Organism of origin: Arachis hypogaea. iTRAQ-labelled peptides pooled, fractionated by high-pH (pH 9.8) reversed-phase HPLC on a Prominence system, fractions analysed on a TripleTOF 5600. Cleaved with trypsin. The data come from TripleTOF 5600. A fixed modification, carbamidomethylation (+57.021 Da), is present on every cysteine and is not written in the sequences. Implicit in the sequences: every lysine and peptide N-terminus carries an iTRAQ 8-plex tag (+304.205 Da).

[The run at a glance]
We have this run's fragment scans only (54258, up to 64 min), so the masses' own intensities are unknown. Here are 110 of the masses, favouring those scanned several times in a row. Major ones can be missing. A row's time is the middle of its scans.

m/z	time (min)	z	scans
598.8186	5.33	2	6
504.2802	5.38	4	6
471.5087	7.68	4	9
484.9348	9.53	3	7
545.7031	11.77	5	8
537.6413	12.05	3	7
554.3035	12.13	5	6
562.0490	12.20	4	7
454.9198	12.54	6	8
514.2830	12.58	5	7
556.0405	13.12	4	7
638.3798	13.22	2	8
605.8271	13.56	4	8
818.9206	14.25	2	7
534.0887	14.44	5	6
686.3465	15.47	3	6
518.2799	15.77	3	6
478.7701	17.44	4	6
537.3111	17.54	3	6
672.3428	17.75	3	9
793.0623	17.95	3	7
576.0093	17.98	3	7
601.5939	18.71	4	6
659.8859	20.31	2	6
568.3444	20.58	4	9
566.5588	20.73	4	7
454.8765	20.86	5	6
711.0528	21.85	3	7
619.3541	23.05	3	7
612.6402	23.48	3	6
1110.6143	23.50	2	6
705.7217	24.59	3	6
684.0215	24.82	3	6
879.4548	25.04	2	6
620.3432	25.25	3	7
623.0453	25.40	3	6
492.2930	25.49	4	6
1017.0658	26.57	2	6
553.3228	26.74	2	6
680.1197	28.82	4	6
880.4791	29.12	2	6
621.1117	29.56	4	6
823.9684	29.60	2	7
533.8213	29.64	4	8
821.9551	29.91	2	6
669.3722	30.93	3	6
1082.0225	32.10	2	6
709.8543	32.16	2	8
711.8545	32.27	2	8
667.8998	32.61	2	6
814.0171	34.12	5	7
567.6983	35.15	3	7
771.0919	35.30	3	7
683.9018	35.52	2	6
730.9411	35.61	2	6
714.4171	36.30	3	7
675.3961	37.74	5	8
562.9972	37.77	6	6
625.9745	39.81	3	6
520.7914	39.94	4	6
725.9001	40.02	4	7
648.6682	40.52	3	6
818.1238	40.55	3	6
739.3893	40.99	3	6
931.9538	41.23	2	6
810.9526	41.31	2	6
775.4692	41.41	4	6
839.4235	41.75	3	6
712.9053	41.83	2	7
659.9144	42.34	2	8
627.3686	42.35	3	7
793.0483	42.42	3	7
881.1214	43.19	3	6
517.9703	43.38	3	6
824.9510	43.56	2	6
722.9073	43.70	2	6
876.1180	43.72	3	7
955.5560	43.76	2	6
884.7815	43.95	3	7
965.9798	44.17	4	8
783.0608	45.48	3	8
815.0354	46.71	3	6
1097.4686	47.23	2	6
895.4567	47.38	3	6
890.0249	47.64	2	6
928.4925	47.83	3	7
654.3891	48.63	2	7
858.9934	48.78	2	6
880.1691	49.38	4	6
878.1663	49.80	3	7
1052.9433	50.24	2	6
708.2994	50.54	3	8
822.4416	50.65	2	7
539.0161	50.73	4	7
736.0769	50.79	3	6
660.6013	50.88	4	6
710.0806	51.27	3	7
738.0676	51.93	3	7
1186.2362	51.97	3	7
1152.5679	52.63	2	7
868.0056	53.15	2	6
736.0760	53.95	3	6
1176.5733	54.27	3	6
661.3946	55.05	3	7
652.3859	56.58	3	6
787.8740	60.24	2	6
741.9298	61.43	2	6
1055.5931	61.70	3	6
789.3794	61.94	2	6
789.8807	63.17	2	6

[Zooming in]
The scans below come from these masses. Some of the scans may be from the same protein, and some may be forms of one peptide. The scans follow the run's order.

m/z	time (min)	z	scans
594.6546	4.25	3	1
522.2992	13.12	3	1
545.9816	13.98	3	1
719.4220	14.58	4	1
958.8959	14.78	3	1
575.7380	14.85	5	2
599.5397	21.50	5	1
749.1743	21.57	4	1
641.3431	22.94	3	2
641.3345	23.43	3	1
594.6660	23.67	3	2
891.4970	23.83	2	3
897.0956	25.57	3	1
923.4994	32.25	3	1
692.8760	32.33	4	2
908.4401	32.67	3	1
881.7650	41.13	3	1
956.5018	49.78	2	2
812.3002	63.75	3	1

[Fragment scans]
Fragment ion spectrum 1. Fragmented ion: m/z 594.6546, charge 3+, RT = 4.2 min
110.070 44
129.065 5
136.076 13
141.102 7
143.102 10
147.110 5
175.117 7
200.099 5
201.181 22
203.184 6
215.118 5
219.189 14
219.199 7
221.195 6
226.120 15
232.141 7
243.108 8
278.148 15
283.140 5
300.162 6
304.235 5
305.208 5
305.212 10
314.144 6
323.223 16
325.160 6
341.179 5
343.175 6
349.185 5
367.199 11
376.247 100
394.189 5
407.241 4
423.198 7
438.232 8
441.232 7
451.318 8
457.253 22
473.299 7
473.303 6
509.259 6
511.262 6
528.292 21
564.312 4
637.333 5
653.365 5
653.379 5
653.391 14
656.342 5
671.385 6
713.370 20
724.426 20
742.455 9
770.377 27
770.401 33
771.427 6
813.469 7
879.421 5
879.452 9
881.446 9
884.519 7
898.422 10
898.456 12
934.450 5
Possible peptides:
#1 APPTAAAQGGQAPQGR, 99%
Protein: Cleft lip and palate transmembrane protein (Ahy_A08g041048, A0A445C1G4)
Matched peaks: y1 (175.117) | PQ internal (226.120) | y2 (232.141) | QGG internal (243.108) | PQG internal (283.140) | tag ion (305.212) | y3-NH3 (343.175) | PPTA internal (367.199) | b1 (376.247) | y4 (457.253) | b2 (473.303) | y5-NH3 (511.262) | y5 (528.292) | b4-H2O (653.391) | y6 (656.342) | y7 (713.370) | b5-H2O (724.426) | b5 (742.455) | y8 (770.401) | b6 (813.469) | b7 (884.519) | y9 (898.456)

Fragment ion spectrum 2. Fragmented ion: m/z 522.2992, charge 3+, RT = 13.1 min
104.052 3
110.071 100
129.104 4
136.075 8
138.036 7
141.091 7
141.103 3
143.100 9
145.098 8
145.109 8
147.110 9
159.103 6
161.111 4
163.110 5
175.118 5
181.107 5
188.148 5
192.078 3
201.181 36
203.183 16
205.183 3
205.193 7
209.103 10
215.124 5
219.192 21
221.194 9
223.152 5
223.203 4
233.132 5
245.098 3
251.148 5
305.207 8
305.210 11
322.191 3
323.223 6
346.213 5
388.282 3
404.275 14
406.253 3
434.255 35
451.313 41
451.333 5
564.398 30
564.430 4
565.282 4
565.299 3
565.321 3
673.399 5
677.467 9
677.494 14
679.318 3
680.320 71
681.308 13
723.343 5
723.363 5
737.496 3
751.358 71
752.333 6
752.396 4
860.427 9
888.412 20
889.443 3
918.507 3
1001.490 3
Possible peptides:
#1 EMDAHLLK, 90%
Protein: Bet v I/Major latex protein domain-containing protein (Ahy_B08g090121, A0A444XZI9)
Matched peaks: immonium M (104.052) | immonium H (110.071) | AH-CO internal (181.107) | AH internal (209.103) | HL internal (251.148) | tag ion (305.210) | a1 (406.253) | b1 (434.255) | y1 (451.313) | y2 (564.398) | b2 (565.299) | y3 (677.494) | b3 (680.320) | a4 (723.363) | b4 (751.358) | a5 (860.427) | b5 (888.412) | b6 (1001.490)

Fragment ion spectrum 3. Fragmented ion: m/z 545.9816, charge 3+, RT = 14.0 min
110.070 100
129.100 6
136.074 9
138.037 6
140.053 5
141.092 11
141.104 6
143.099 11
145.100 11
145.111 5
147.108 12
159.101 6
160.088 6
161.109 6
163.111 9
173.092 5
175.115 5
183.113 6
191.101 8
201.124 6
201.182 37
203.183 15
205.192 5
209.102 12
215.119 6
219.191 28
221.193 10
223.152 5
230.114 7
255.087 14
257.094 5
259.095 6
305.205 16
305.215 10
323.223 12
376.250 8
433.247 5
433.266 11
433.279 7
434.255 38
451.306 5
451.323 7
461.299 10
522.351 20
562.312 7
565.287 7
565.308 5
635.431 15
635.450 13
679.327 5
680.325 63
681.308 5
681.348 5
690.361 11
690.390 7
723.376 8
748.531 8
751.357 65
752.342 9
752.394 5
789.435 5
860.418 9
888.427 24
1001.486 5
Compared with scan 2, the neutral mass is about 71.05 Da heavier. The peaks in common include scan 2's b1, b2, b3, b4, b5 and b6. Moved by the same mass: scan 2's y1 to 522.351 (y2 here), y2 to 635.431 (y3 here), y3 to 748.531 (y4 here).
Possible peptides:
#1 EMDAHLLKA, 99%
Protein: Bet v I/Major latex protein domain-containing protein (Ahy_B08g090121, A0A444XZI9)
Matched peaks: immonium H (110.070) | AH internal (209.102) | b1 (434.255) | y2 (522.351) | b2 (565.287) | y3 (635.431) | b3 (680.325) | y4 (748.531) | b4 (751.357) | a5 (860.418) | b5 (888.427) | b6 (1001.486)

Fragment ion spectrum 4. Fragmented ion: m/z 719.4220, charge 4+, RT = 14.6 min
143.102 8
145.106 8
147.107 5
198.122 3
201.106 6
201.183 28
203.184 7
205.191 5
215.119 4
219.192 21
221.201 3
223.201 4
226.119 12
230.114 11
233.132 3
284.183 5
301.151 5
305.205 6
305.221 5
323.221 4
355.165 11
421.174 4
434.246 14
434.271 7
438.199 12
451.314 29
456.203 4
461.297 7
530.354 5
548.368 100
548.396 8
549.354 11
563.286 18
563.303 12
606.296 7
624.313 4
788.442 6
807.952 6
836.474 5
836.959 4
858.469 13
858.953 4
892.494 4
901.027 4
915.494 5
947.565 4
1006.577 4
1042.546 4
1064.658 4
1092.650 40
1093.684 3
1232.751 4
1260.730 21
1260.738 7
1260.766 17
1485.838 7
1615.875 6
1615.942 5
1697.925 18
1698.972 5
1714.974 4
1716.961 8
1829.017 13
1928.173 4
Possible peptides:
#1 EEPKPAPQETLVTQAVPK, 99%
Protein: Proton pump-interactor (Ahy_B08g092608, A0A444Y454)
Matched peaks: PQ-CO internal (198.122) | PQ internal (226.119) | TQ internal (230.114) | TQA internal (301.151) | b1 (434.246) | y1 (451.314) | PQET internal (456.203) | y2-H2O (530.354) | y2 (548.368) | b2 (563.303) | b9++ (807.952) | b10++ (858.469) | y6 (947.565) | b13-NH3++ (1006.577) | b4 (1092.650) | b6 (1260.738) | y9 (1260.766) | b8 (1485.838) | b10-H2O (1697.925) | b11 (1829.017)

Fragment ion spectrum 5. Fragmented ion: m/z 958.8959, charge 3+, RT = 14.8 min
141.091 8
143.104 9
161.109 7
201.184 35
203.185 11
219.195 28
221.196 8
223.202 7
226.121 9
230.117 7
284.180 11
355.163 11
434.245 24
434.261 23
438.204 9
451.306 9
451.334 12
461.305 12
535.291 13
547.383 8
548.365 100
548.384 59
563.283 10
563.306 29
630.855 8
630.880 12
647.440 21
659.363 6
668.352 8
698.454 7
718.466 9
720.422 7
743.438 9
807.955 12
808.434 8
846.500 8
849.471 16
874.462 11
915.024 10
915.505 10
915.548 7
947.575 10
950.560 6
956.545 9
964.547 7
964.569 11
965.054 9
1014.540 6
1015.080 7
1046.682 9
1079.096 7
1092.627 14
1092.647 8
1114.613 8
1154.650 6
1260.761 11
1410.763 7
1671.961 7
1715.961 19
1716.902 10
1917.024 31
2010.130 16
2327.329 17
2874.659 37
The same neutral mass as scan 4, in a different charge state and at about the same time. The peaks in common include scan 4's b2, b4, b6, b9++, y2 and y6.
Possible peptides:
#1 EEPKPAPQETLVTQAVPK, 99%
Protein: Proton pump-interactor (Ahy_B08g092608, A0A444Y454)
Matched peaks: PQE internal (355.163) | b1 (434.261) | y2 (548.365) | b2 (563.306) | b6++ (630.880) | y3 (647.440) | PKPA internal (698.454) | y4 (718.466) | b8++ (743.438) | b9++ (807.955) | b10-H2O++ (849.471) | b11++ (915.024) | y6 (947.575) | b12++ (964.547) | b12++ M+1 (965.054) | b13++ (1015.080) | b14++ (1079.096) | b4 (1092.647) | b15++ (1114.613) | b6 (1260.761) | b10 (1715.961) | b16 (2327.329)

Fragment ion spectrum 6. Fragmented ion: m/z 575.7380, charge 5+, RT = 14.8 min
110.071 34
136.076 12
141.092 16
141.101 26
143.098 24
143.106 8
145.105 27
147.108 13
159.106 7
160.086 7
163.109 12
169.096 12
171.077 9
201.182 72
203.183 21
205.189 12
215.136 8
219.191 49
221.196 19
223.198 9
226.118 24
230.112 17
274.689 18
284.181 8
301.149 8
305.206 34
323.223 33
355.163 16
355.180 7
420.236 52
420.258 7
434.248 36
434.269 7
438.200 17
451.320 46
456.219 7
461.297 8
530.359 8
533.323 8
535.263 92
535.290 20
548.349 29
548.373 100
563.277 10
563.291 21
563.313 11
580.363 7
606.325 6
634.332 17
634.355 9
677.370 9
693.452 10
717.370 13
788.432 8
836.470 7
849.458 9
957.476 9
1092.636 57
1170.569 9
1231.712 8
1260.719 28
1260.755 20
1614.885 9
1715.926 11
The same neutral mass as scan 4, in a different charge state and at about the same time. The peaks in common include that scan's b1, b2, b4, b6, y1 and y2.
Possible peptides:
#1 EEPKPAPQETLVTQAVPK, 90%
Protein: Proton pump-interactor (Ahy_B08g092608, A0A444Y454)
Matched peaks: y2++ (274.689) | TQA internal (301.149) | b1 (434.248) | y1 (451.320) | y2-H2O (530.359) | a2 (535.290) | y2 (548.373) | b2 (563.291) | y8++ (580.363) | b10-H2O++ (849.458) | b4 (1092.636) | b6 (1260.755) | b9 (1614.885) | b10 (1715.926)

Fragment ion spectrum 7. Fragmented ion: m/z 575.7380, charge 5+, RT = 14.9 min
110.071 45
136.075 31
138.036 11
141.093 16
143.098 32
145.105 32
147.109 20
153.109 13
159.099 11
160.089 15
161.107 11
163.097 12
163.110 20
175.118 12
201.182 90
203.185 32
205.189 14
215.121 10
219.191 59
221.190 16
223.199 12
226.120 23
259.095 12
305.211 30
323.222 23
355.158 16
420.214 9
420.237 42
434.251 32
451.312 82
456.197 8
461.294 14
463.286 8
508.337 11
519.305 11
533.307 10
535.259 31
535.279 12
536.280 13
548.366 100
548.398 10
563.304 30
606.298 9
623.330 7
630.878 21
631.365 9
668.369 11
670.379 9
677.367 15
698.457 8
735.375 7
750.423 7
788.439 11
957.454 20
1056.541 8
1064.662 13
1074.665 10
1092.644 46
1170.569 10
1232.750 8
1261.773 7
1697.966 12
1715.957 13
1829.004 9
Same precursor as scan 6 and at about the same time. Recurring here: that scan's b1, b2, b4, b10, y1 and y2.
Possible peptides:
#1 EEPKPAPQETLVTQAVPK, 90%
Protein: Proton pump-interactor (Ahy_B08g092608, A0A444Y454)
Matched peaks: tag ion (305.211) | PQE internal (355.158) | b1 (434.251) | y1 (451.312) | y2 (548.366) | b2 (563.304) | b6++ (630.878) | b7-H2O++ (670.379) | y11-H2O++ (750.423) | b4 (1092.644) | b10 (1715.957) | b11 (1829.004)

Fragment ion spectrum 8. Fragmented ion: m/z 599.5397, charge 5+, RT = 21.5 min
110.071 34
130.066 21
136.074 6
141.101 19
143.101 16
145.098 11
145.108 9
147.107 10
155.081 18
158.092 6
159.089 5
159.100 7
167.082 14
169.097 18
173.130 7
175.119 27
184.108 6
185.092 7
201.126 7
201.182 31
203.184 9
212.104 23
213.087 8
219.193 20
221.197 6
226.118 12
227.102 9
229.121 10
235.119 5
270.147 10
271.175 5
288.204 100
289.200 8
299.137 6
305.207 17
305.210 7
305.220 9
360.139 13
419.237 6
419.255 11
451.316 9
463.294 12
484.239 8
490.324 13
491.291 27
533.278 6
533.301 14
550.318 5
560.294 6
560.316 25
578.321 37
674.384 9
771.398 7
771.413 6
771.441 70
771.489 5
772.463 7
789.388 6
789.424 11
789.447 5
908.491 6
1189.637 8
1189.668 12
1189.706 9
Possible peptides:
#1 WSPNPGATSIGKPAIHPATVDLR, 90%
Protein: Pyrophosphate--fructose 6-phosphate 1-phosphotransferase subunit alpha (PFP-ALPHA, A0A445B0R4)
Matched peaks: immonium H (110.071) | PA-CO internal (141.101) | PG internal (155.081) | y1-NH3 (158.092) | immonium W (159.089) | SP-H2O internal (167.082) | PA internal (169.097) | y1 (175.119) | PN-CO internal (184.108) | SP internal (185.092) | PN internal (212.104) | PGA internal (226.118) | HP internal (235.119) | PAT internal (270.147) | y2-NH3 (271.175) | y2 (288.204) | SPN internal (299.137) | tag ion (305.210) | PAIH internal (419.237) | a1 (463.294) | PATVD internal (484.239) | b1 (491.291) | a2 (550.318) | b2-H2O (560.316) | b2 (578.321) | y6 (674.384) | b4-H2O (771.413) | y7 (771.441) | b4 (789.424) | y8 (908.491) | y11 (1189.668)

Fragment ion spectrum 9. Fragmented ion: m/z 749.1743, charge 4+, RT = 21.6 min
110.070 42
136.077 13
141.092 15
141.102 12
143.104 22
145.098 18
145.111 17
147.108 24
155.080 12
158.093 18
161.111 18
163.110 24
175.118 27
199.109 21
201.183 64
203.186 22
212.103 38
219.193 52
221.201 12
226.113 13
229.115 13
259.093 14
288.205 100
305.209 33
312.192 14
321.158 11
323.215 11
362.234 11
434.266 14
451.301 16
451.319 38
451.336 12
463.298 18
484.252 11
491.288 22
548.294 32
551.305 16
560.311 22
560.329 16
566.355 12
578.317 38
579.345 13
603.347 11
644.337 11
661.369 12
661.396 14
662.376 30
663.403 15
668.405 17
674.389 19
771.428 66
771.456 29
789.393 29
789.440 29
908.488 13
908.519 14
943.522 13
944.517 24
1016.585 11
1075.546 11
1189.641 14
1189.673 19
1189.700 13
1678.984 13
Same neutral mass as scan 8, at another charge and at about the same time. Shared peaks include scan 8's b1, b2, y1, y2, y6, y7, y8 and y11.
Possible peptides:
#1 WSPNPGATSIGKPAIHPATVDLR, 90%
Protein: Pyrophosphate--fructose 6-phosphate 1-phosphotransferase subunit alpha (PFP-ALPHA, A0A445B0R4)
Matched peaks: immonium H (110.070) | y1-NH3 (158.093) | y1 (175.118) | y2 (288.205) | tag ion (305.209) | a1 (463.298) | b1 (491.288) | b2-H2O (560.311) | y13+++ (560.329) | b2 (578.317) | y5 (603.347) | y6 (674.389) | y7 (771.428) | y8 (908.488) | y11 (1189.673) | y13 (1678.984)

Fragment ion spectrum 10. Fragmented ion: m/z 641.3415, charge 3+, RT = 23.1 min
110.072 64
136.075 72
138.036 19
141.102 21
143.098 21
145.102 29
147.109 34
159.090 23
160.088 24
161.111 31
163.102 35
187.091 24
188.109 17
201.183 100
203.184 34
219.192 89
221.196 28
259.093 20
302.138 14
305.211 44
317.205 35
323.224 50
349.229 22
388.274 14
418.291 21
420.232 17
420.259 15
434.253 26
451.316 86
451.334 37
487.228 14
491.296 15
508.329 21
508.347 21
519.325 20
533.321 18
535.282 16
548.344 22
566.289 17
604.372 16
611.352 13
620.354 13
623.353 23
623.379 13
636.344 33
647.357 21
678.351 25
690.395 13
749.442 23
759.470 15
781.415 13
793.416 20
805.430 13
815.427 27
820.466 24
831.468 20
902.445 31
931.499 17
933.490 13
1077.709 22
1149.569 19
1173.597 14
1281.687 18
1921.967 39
Possible peptides:
#1 TETLAAESHLFENR, 60%
Protein: PCI domain-containing protein (Ahy_B09g099535, A0A444XUZ4), if the peptide is right
Matched peaks: immonium H (110.072) | tag ion (305.211) | b3 (636.344) | y5 (678.351) | b4 (749.442) | y6 (815.427) | b5 (820.466) | y7 (902.445)

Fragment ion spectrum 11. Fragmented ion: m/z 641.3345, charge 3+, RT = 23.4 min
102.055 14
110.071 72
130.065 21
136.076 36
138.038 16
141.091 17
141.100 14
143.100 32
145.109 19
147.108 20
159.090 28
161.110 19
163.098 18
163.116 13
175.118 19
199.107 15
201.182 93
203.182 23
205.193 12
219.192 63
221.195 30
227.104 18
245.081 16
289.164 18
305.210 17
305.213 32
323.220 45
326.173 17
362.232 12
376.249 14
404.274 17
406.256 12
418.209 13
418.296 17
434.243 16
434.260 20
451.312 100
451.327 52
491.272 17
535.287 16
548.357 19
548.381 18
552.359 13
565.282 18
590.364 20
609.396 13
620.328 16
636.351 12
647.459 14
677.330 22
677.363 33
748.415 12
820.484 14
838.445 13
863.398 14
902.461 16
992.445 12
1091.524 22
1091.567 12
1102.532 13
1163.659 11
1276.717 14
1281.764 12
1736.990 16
Possible peptides:
#1 TETLAAESHLFENR, 90%
Protein: PCI domain-containing protein (Ahy_B09g099535, A0A444XUZ4)
Matched peaks: immonium E (102.055) | immonium H (110.071) | y1 (175.118) | y2 (289.164) | tag ion (305.213) | b1 (406.256) | y3 (418.209) | y4 (565.282) | b3 (636.351) | b5 (820.484) | y7 (902.461) | y9 (1102.532)

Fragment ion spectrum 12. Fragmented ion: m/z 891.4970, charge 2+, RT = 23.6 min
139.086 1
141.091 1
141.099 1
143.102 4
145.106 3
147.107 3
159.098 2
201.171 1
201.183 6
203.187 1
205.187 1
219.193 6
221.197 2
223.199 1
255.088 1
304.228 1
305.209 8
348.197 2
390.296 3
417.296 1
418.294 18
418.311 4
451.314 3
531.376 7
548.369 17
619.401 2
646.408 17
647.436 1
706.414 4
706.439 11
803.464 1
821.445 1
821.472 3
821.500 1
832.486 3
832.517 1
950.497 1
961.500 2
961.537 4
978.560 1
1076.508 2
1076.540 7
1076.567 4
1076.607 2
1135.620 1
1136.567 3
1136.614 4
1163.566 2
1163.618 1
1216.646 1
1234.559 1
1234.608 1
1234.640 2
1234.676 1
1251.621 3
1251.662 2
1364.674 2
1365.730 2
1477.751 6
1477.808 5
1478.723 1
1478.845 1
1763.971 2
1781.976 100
Possible peptides:
#1 IIDWEN(deam)SAPK, 99%
Protein: Aconitate hydratase (Ahy_Scaffold1g107159, A0A444WUR2)
Matched peaks: a1 (390.296) | b1 (418.294) | y1 (451.314) | b2 (531.376) | y2 (548.369) | y3 (619.401) | b3 (646.408) | y4 (706.439) | y5-H2O (803.464) | y5 (821.472) | b4 (832.486) | y6 (950.497) | b5 (961.537) | b6 (1076.567) | y7 (1136.567) | b7 (1163.566) | y8-NH3 (1234.608) | b8 (1234.640) | y8 (1251.621) | y9 (1364.674) | p (1781.976)

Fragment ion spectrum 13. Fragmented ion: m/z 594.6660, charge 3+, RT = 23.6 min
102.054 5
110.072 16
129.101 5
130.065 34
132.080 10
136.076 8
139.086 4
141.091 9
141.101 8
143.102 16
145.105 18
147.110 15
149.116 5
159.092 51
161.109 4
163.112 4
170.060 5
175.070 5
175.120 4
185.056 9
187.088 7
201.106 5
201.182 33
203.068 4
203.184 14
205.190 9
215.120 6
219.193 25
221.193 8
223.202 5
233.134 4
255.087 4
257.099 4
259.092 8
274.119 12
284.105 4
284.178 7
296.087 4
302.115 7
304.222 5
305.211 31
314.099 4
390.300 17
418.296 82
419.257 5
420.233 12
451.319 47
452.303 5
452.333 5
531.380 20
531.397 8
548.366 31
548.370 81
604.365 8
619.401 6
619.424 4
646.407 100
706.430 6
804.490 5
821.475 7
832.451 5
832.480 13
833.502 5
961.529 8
Same neutral mass as scan 12, in a different charge state and at about the same time. Recurring here: scan 12's b3, b4, b5, y1, y2, y3, y4 and y5.
Possible peptides:
#1 IIDWEN(deam)SAPK, 95%
Protein: Aconitate hydratase (Ahy_Scaffold1g107159, A0A444WUR2)
Matched peaks: immonium E (102.054) | immonium W (159.092) | N(deam)S-CO internal (175.070) | N(deam)S-H2O internal (185.056) | N(deam)S internal (203.068) | DW-CO internal (274.119) | DW internal (302.115) | tag ion (305.211) | a1 (390.300) | b1 (418.296) | y1 (451.319) | b2 (531.380) | y2 (548.370) | y3 (619.401) | b3 (646.407) | y4 (706.430) | a4 (804.490) | y5 (821.475) | b4 (832.480) | b5 (961.529)

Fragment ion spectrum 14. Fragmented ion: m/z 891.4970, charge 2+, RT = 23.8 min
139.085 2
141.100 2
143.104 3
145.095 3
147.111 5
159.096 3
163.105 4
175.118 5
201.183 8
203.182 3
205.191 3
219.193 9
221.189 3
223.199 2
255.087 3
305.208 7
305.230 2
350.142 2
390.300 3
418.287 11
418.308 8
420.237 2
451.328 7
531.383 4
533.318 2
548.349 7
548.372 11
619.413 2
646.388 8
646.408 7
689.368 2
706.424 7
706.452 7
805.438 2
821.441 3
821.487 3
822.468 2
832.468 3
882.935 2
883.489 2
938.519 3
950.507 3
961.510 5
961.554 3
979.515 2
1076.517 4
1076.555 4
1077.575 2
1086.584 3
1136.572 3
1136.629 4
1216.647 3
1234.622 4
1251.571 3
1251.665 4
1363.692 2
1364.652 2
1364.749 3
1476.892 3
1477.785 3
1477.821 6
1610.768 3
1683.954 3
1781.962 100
Same precursor as scan 12 and at about the same time. Recurring here: scan 12's b3, b6, b8, y2, y3, y4, y6 and y7.
Possible peptides:
#1 IIDWEN(deam)SAPK, 70%
Protein: Aconitate hydratase (Ahy_Scaffold1g107159, A0A444WUR2), if the peptide is right
Matched peaks: a1 (390.300) | b2 (531.383) | y2 (548.372) | y3 (619.413) | b3 (646.408) | y4 (706.452) | y6 (950.507) | b6 (1076.555) | y7 (1136.572) | b8 (1234.622)

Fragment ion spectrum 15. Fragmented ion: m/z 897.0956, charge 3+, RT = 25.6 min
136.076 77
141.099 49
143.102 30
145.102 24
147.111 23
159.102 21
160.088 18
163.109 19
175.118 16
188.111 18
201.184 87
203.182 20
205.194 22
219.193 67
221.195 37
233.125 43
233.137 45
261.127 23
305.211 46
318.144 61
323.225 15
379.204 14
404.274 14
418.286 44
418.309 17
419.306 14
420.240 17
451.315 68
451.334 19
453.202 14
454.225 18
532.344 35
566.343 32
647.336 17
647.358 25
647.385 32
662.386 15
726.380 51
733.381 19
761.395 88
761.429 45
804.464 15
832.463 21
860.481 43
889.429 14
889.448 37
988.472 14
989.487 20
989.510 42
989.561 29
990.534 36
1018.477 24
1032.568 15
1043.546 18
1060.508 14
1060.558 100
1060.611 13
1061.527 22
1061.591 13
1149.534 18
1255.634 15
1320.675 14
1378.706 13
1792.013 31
Possible peptides:
#1 INDNVEAPYGYMEYCDK, 99%
Protein: a variant or close relative of Bet v I/Major latex protein domain-containing protein (Ahy_B08g090121, A0A444XZI9)
Matched peaks: immonium Y (136.076) | tag ion (305.211) | PYG internal (318.144) | y1 (451.315) | b2 (532.344) | y2 (566.343) | b3 (647.358) | y3 (726.380) | b4 (761.395) | b5 (860.481) | y4 (889.448) | b6 (989.510) | y5 (1018.477) | a7 (1032.568) | b7-NH3 (1043.546) | b7 (1060.558) | y6 (1149.534) | b9 (1320.675)

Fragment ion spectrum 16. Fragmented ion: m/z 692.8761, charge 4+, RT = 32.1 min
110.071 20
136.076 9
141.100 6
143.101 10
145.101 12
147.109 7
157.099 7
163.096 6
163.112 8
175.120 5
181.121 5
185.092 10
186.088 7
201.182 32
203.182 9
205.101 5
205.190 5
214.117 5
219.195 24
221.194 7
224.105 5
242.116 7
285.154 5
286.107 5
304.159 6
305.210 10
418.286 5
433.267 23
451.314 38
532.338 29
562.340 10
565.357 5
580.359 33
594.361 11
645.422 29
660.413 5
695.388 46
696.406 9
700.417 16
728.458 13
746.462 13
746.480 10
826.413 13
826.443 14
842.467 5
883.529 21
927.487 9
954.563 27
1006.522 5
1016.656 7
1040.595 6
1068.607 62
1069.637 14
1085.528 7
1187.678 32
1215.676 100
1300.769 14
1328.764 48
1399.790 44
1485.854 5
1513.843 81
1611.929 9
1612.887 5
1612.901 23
Possible peptides:
#1 GAVLTHANFIANVAGTTMDEK, 99%
Protein: Long-chain-fatty-acid--CoA ligase (Ahy_B05g078614, A0A444Z7I1)
Matched peaks: immonium H (110.071) | AN internal (186.088) | NV internal (214.117) | ANV internal (285.154) | tag ion (305.210) | b2 (433.267) | y1 (451.314) | b3 (532.338) | y2-H2O (562.340) | y2 (580.359) | b4 (645.422) | y3 (695.388) | b11++ (700.417) | b5-H2O (728.458) | b5 (746.480) | y4 (826.443) | b14++ (842.467) | b6 (883.529) | y5 (927.487) | b7 (954.563) | b8 (1068.607) | y7 (1085.528) | a9 (1187.678) | b9 (1215.676) | a10 (1300.769) | b10 (1328.764) | b11 (1399.790) | b12 (1513.843) | b13 (1612.901)

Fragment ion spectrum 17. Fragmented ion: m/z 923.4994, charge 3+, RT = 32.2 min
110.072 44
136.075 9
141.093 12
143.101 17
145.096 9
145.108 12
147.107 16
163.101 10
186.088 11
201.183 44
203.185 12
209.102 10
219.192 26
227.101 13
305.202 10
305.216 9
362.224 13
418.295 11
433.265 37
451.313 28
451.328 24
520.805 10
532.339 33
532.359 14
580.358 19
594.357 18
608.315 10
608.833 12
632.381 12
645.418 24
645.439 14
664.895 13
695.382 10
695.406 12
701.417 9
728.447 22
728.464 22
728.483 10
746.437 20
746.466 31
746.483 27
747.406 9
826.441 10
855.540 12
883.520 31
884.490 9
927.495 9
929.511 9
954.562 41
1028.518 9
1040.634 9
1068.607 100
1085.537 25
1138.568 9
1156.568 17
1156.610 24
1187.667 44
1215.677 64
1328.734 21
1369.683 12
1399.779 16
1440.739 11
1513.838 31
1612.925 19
The same neutral mass as scan 16, in a different charge state and at about the same time. Shared peaks include that scan's b11, b12, b13, y1, y2, y3, y4 and y7.
Possible peptides:
#1 GAVLTHANFIANVAGTTMDEK, 99%
Protein: Long-chain-fatty-acid--CoA ligase (Ahy_B05g078614, A0A444Z7I1)
Matched peaks: immonium H (110.072) | HA internal (209.102) | b2 (433.265) | y1 (451.313) | b3 (532.339) | y2 (580.358) | b4 (645.418) | b10++ (664.895) | y3 (695.382) | b5-H2O (728.464) | b5 (746.466) | y4 (826.441) | b6 (883.520) | b7 (954.562) | y6 (1028.518) | b8 (1068.607) | y7 (1085.537) | y8-H2O (1138.568) | y8 (1156.568) | b9 (1215.677) | b10 (1328.734) | y10 (1369.683) | b11 (1399.779) | y11 (1440.739) | b12 (1513.838) | b13 (1612.925)

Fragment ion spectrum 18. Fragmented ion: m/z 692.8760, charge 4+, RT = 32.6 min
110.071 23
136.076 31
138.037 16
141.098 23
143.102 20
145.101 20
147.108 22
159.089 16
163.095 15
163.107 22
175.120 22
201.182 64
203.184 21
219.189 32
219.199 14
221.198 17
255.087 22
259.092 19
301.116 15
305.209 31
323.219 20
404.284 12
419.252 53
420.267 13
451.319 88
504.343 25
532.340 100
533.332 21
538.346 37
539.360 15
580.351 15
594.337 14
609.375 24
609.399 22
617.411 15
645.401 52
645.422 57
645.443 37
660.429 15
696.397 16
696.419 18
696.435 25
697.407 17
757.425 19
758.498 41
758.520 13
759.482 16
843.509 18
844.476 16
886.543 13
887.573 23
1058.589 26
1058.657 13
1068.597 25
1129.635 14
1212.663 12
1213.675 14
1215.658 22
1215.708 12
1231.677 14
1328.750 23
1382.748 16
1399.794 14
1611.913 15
The same precursor as scan 16 and at about the same time. Recurring here: scan 16's b3, b4, b8, b9, b10, b11, y1 and y2.
Possible peptides:
#1 GAVLTHANFIANVAGTTMDEK, 90%
Protein: Long-chain-fatty-acid--CoA ligase (Ahy_B05g078614, A0A444Z7I1)
Matched peaks: immonium H (110.071) | tag ion (305.209) | y1 (451.319) | a3 (504.343) | b3 (532.340) | y2 (580.351) | b4 (645.422) | b12++ (757.425) | b8 (1068.597) | b9 (1215.658) | b10 (1328.750) | b11-NH3 (1382.748) | b11 (1399.794)

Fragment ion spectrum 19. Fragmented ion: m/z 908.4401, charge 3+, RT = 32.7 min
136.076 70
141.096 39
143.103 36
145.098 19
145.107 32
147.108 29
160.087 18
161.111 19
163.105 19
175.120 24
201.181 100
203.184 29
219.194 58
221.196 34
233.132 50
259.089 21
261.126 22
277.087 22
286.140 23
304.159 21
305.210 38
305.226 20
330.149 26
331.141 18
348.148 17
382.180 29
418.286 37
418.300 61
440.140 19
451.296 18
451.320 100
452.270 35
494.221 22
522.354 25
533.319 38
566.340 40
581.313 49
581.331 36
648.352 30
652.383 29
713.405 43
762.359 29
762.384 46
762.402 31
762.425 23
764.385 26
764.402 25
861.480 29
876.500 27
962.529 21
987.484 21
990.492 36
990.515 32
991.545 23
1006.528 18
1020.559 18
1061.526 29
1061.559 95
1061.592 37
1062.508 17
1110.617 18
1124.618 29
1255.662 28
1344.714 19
Possible peptides:
#1 IN(deam)DNVEAPYSYM(ox)EYFDK, 98%
Protein: a variant or close relative of Bet v I/Major latex protein domain-containing protein (Ahy_B08g090121, A0A444XZI9)
Matched peaks: immonium Y (136.076) | b1 (418.300) | y1 (451.320) | b2 (533.319) | y2 (566.340) | b3 (648.352) | y3 (713.405) | b4 (762.402) | b6 (990.515) | b7 (1061.526)

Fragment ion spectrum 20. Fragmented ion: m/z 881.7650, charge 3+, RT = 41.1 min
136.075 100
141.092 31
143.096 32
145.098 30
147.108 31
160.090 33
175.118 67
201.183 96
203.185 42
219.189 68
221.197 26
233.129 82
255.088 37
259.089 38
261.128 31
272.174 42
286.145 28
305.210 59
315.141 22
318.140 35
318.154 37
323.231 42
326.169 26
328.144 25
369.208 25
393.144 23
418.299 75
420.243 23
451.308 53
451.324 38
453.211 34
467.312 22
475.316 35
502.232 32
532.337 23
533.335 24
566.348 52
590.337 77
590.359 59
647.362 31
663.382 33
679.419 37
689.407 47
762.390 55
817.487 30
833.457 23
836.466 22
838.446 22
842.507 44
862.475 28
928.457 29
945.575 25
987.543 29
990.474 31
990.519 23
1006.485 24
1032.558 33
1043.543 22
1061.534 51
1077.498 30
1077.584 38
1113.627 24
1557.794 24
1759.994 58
Possible peptides:
#1 INDN(deam)VEAPYGYM(ox)ELFDK, 98%
Protein: Bet v I/Major latex protein domain-containing protein (Ahy_B08g090121, A0A444XZI9)
Matched peaks: immonium Y (136.075) | b1 (418.299) | y1 (451.324) | b2 (532.337) | y2 (566.348) | b3 (647.362) | b4 (762.390) | y14-NH3++ (990.474) | b6 (990.519) | b7-H2O (1043.543) | b7 (1061.534)

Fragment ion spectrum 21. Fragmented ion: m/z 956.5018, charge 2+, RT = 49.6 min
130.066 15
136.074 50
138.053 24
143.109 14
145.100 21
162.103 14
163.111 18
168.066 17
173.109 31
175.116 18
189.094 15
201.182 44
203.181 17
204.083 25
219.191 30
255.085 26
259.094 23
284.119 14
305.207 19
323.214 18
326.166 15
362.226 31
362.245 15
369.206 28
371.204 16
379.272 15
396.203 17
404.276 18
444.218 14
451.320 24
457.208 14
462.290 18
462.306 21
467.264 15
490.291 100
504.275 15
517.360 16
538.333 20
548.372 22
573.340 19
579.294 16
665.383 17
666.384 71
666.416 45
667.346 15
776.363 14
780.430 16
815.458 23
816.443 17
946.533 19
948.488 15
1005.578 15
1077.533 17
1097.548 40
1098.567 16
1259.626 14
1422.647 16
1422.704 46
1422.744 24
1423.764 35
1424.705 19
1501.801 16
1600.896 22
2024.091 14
Possible peptides:
#1 GQPLDMWLYISER, 99%
Protein: Cleft lip and palate transmembrane protein (Ahy_A08g041048, A0A445C1G4)
Matched peaks: immonium Y (136.074) | y1 (175.116) | PLDM internal (457.208) | a2 (462.290) | b2 (490.291) | y4 (504.275) | y5 (667.346) | y6 (780.430) | b5 (815.458) | y7-H2O (948.488) | y8 (1097.548) | y11 (1422.704)

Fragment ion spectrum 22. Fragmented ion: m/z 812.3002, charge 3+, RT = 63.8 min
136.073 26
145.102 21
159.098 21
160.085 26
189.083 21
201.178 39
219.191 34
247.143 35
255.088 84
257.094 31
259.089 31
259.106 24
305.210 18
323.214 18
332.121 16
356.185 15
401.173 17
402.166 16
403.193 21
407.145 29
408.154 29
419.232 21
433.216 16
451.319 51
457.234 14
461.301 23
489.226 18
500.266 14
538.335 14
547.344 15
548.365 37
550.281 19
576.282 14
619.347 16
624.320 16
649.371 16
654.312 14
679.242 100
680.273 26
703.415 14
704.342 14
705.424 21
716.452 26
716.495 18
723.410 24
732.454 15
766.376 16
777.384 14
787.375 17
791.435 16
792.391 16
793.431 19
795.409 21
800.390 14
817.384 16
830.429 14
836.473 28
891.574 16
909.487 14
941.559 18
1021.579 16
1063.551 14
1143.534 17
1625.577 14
Possible peptides: unidentified

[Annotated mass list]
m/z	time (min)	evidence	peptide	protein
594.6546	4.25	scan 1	APPTAAAQGGQAPQGR	Cleft lip and palate transmembrane protein (A0A445C1G4)
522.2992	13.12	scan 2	EMDAHLLK	Bet v I/Major latex protein domain-containing protein (A0A444XZI9)
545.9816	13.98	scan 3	EMDAHLLKA	Bet v I/Major latex protein domain-containing protein (A0A444XZI9)
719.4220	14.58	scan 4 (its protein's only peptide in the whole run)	EEPKPAPQETLVTQAVPK	Proton pump-interactor (A0A444Y454) (rests on one peptide)
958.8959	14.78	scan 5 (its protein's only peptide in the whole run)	EEPKPAPQETLVTQAVPK	Proton pump-interactor (A0A444Y454) (rests on one peptide)
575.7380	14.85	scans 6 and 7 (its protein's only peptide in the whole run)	EEPKPAPQETLVTQAVPK	Proton pump-interactor (A0A444Y454) (rests on one peptide)
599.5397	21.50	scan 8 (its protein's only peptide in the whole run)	WSPNPGATSIGKPAIHPATVDLR	PFP-ALPHA (rests on one peptide)
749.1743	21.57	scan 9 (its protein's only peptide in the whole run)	WSPNPGATSIGKPAIHPATVDLR	PFP-ALPHA (rests on one peptide)
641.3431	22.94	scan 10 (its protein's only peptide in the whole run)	TETLAAESHLFENR (uncertain)	PCI domain-containing protein (A0A444XUZ4), if the peptide is right (rests on one peptide)
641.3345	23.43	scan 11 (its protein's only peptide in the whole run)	TETLAAESHLFENR	PCI domain-containing protein (A0A444XUZ4) (rests on one peptide)
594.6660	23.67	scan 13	IIDWEN(deam)SAPK	Aconitate hydratase (A0A444WUR2)
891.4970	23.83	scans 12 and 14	IIDWEN(deam)SAPK	Aconitate hydratase (A0A444WUR2)
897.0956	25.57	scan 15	INDNVEAPYGYMEYCDK	a variant or close relative of Bet v I/Major latex protein domain-containing protein (A0A444XZI9)
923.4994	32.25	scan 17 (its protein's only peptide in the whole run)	GAVLTHANFIANVAGTTMDEK	Long-chain-fatty-acid--CoA ligase (A0A444Z7I1) (rests on one peptide)
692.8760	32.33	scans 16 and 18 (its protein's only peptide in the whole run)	GAVLTHANFIANVAGTTMDEK	Long-chain-fatty-acid--CoA ligase (A0A444Z7I1) (rests on one peptide)
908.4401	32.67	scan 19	IN(deam)DNVEAPYSYM(ox)EYFDK	a variant or close relative of Bet v I/Major latex protein domain-containing protein (A0A444XZI9)
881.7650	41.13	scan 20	INDN(deam)VEAPYGYM(ox)ELFDK	Bet v I/Major latex protein domain-containing protein (A0A444XZI9)
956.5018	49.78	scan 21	GQPLDMWLYISER	Cleft lip and palate transmembrane protein (A0A445C1G4)
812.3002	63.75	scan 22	unknown	-

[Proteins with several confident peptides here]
- Scans 1 and 21: 2 peptides of Cleft lip and palate transmembrane protein (Ahy_A08g041048, A0A445C1G4). These scans cover residues 2-17 and 63-75 of its 550 residues.
- Scans 2, 3, 15, 19 and 20: 5 peptides of Bet v I/Major latex protein domain-containing protein (Ahy_B08g090121, A0A444XZI9) or of its close relatives.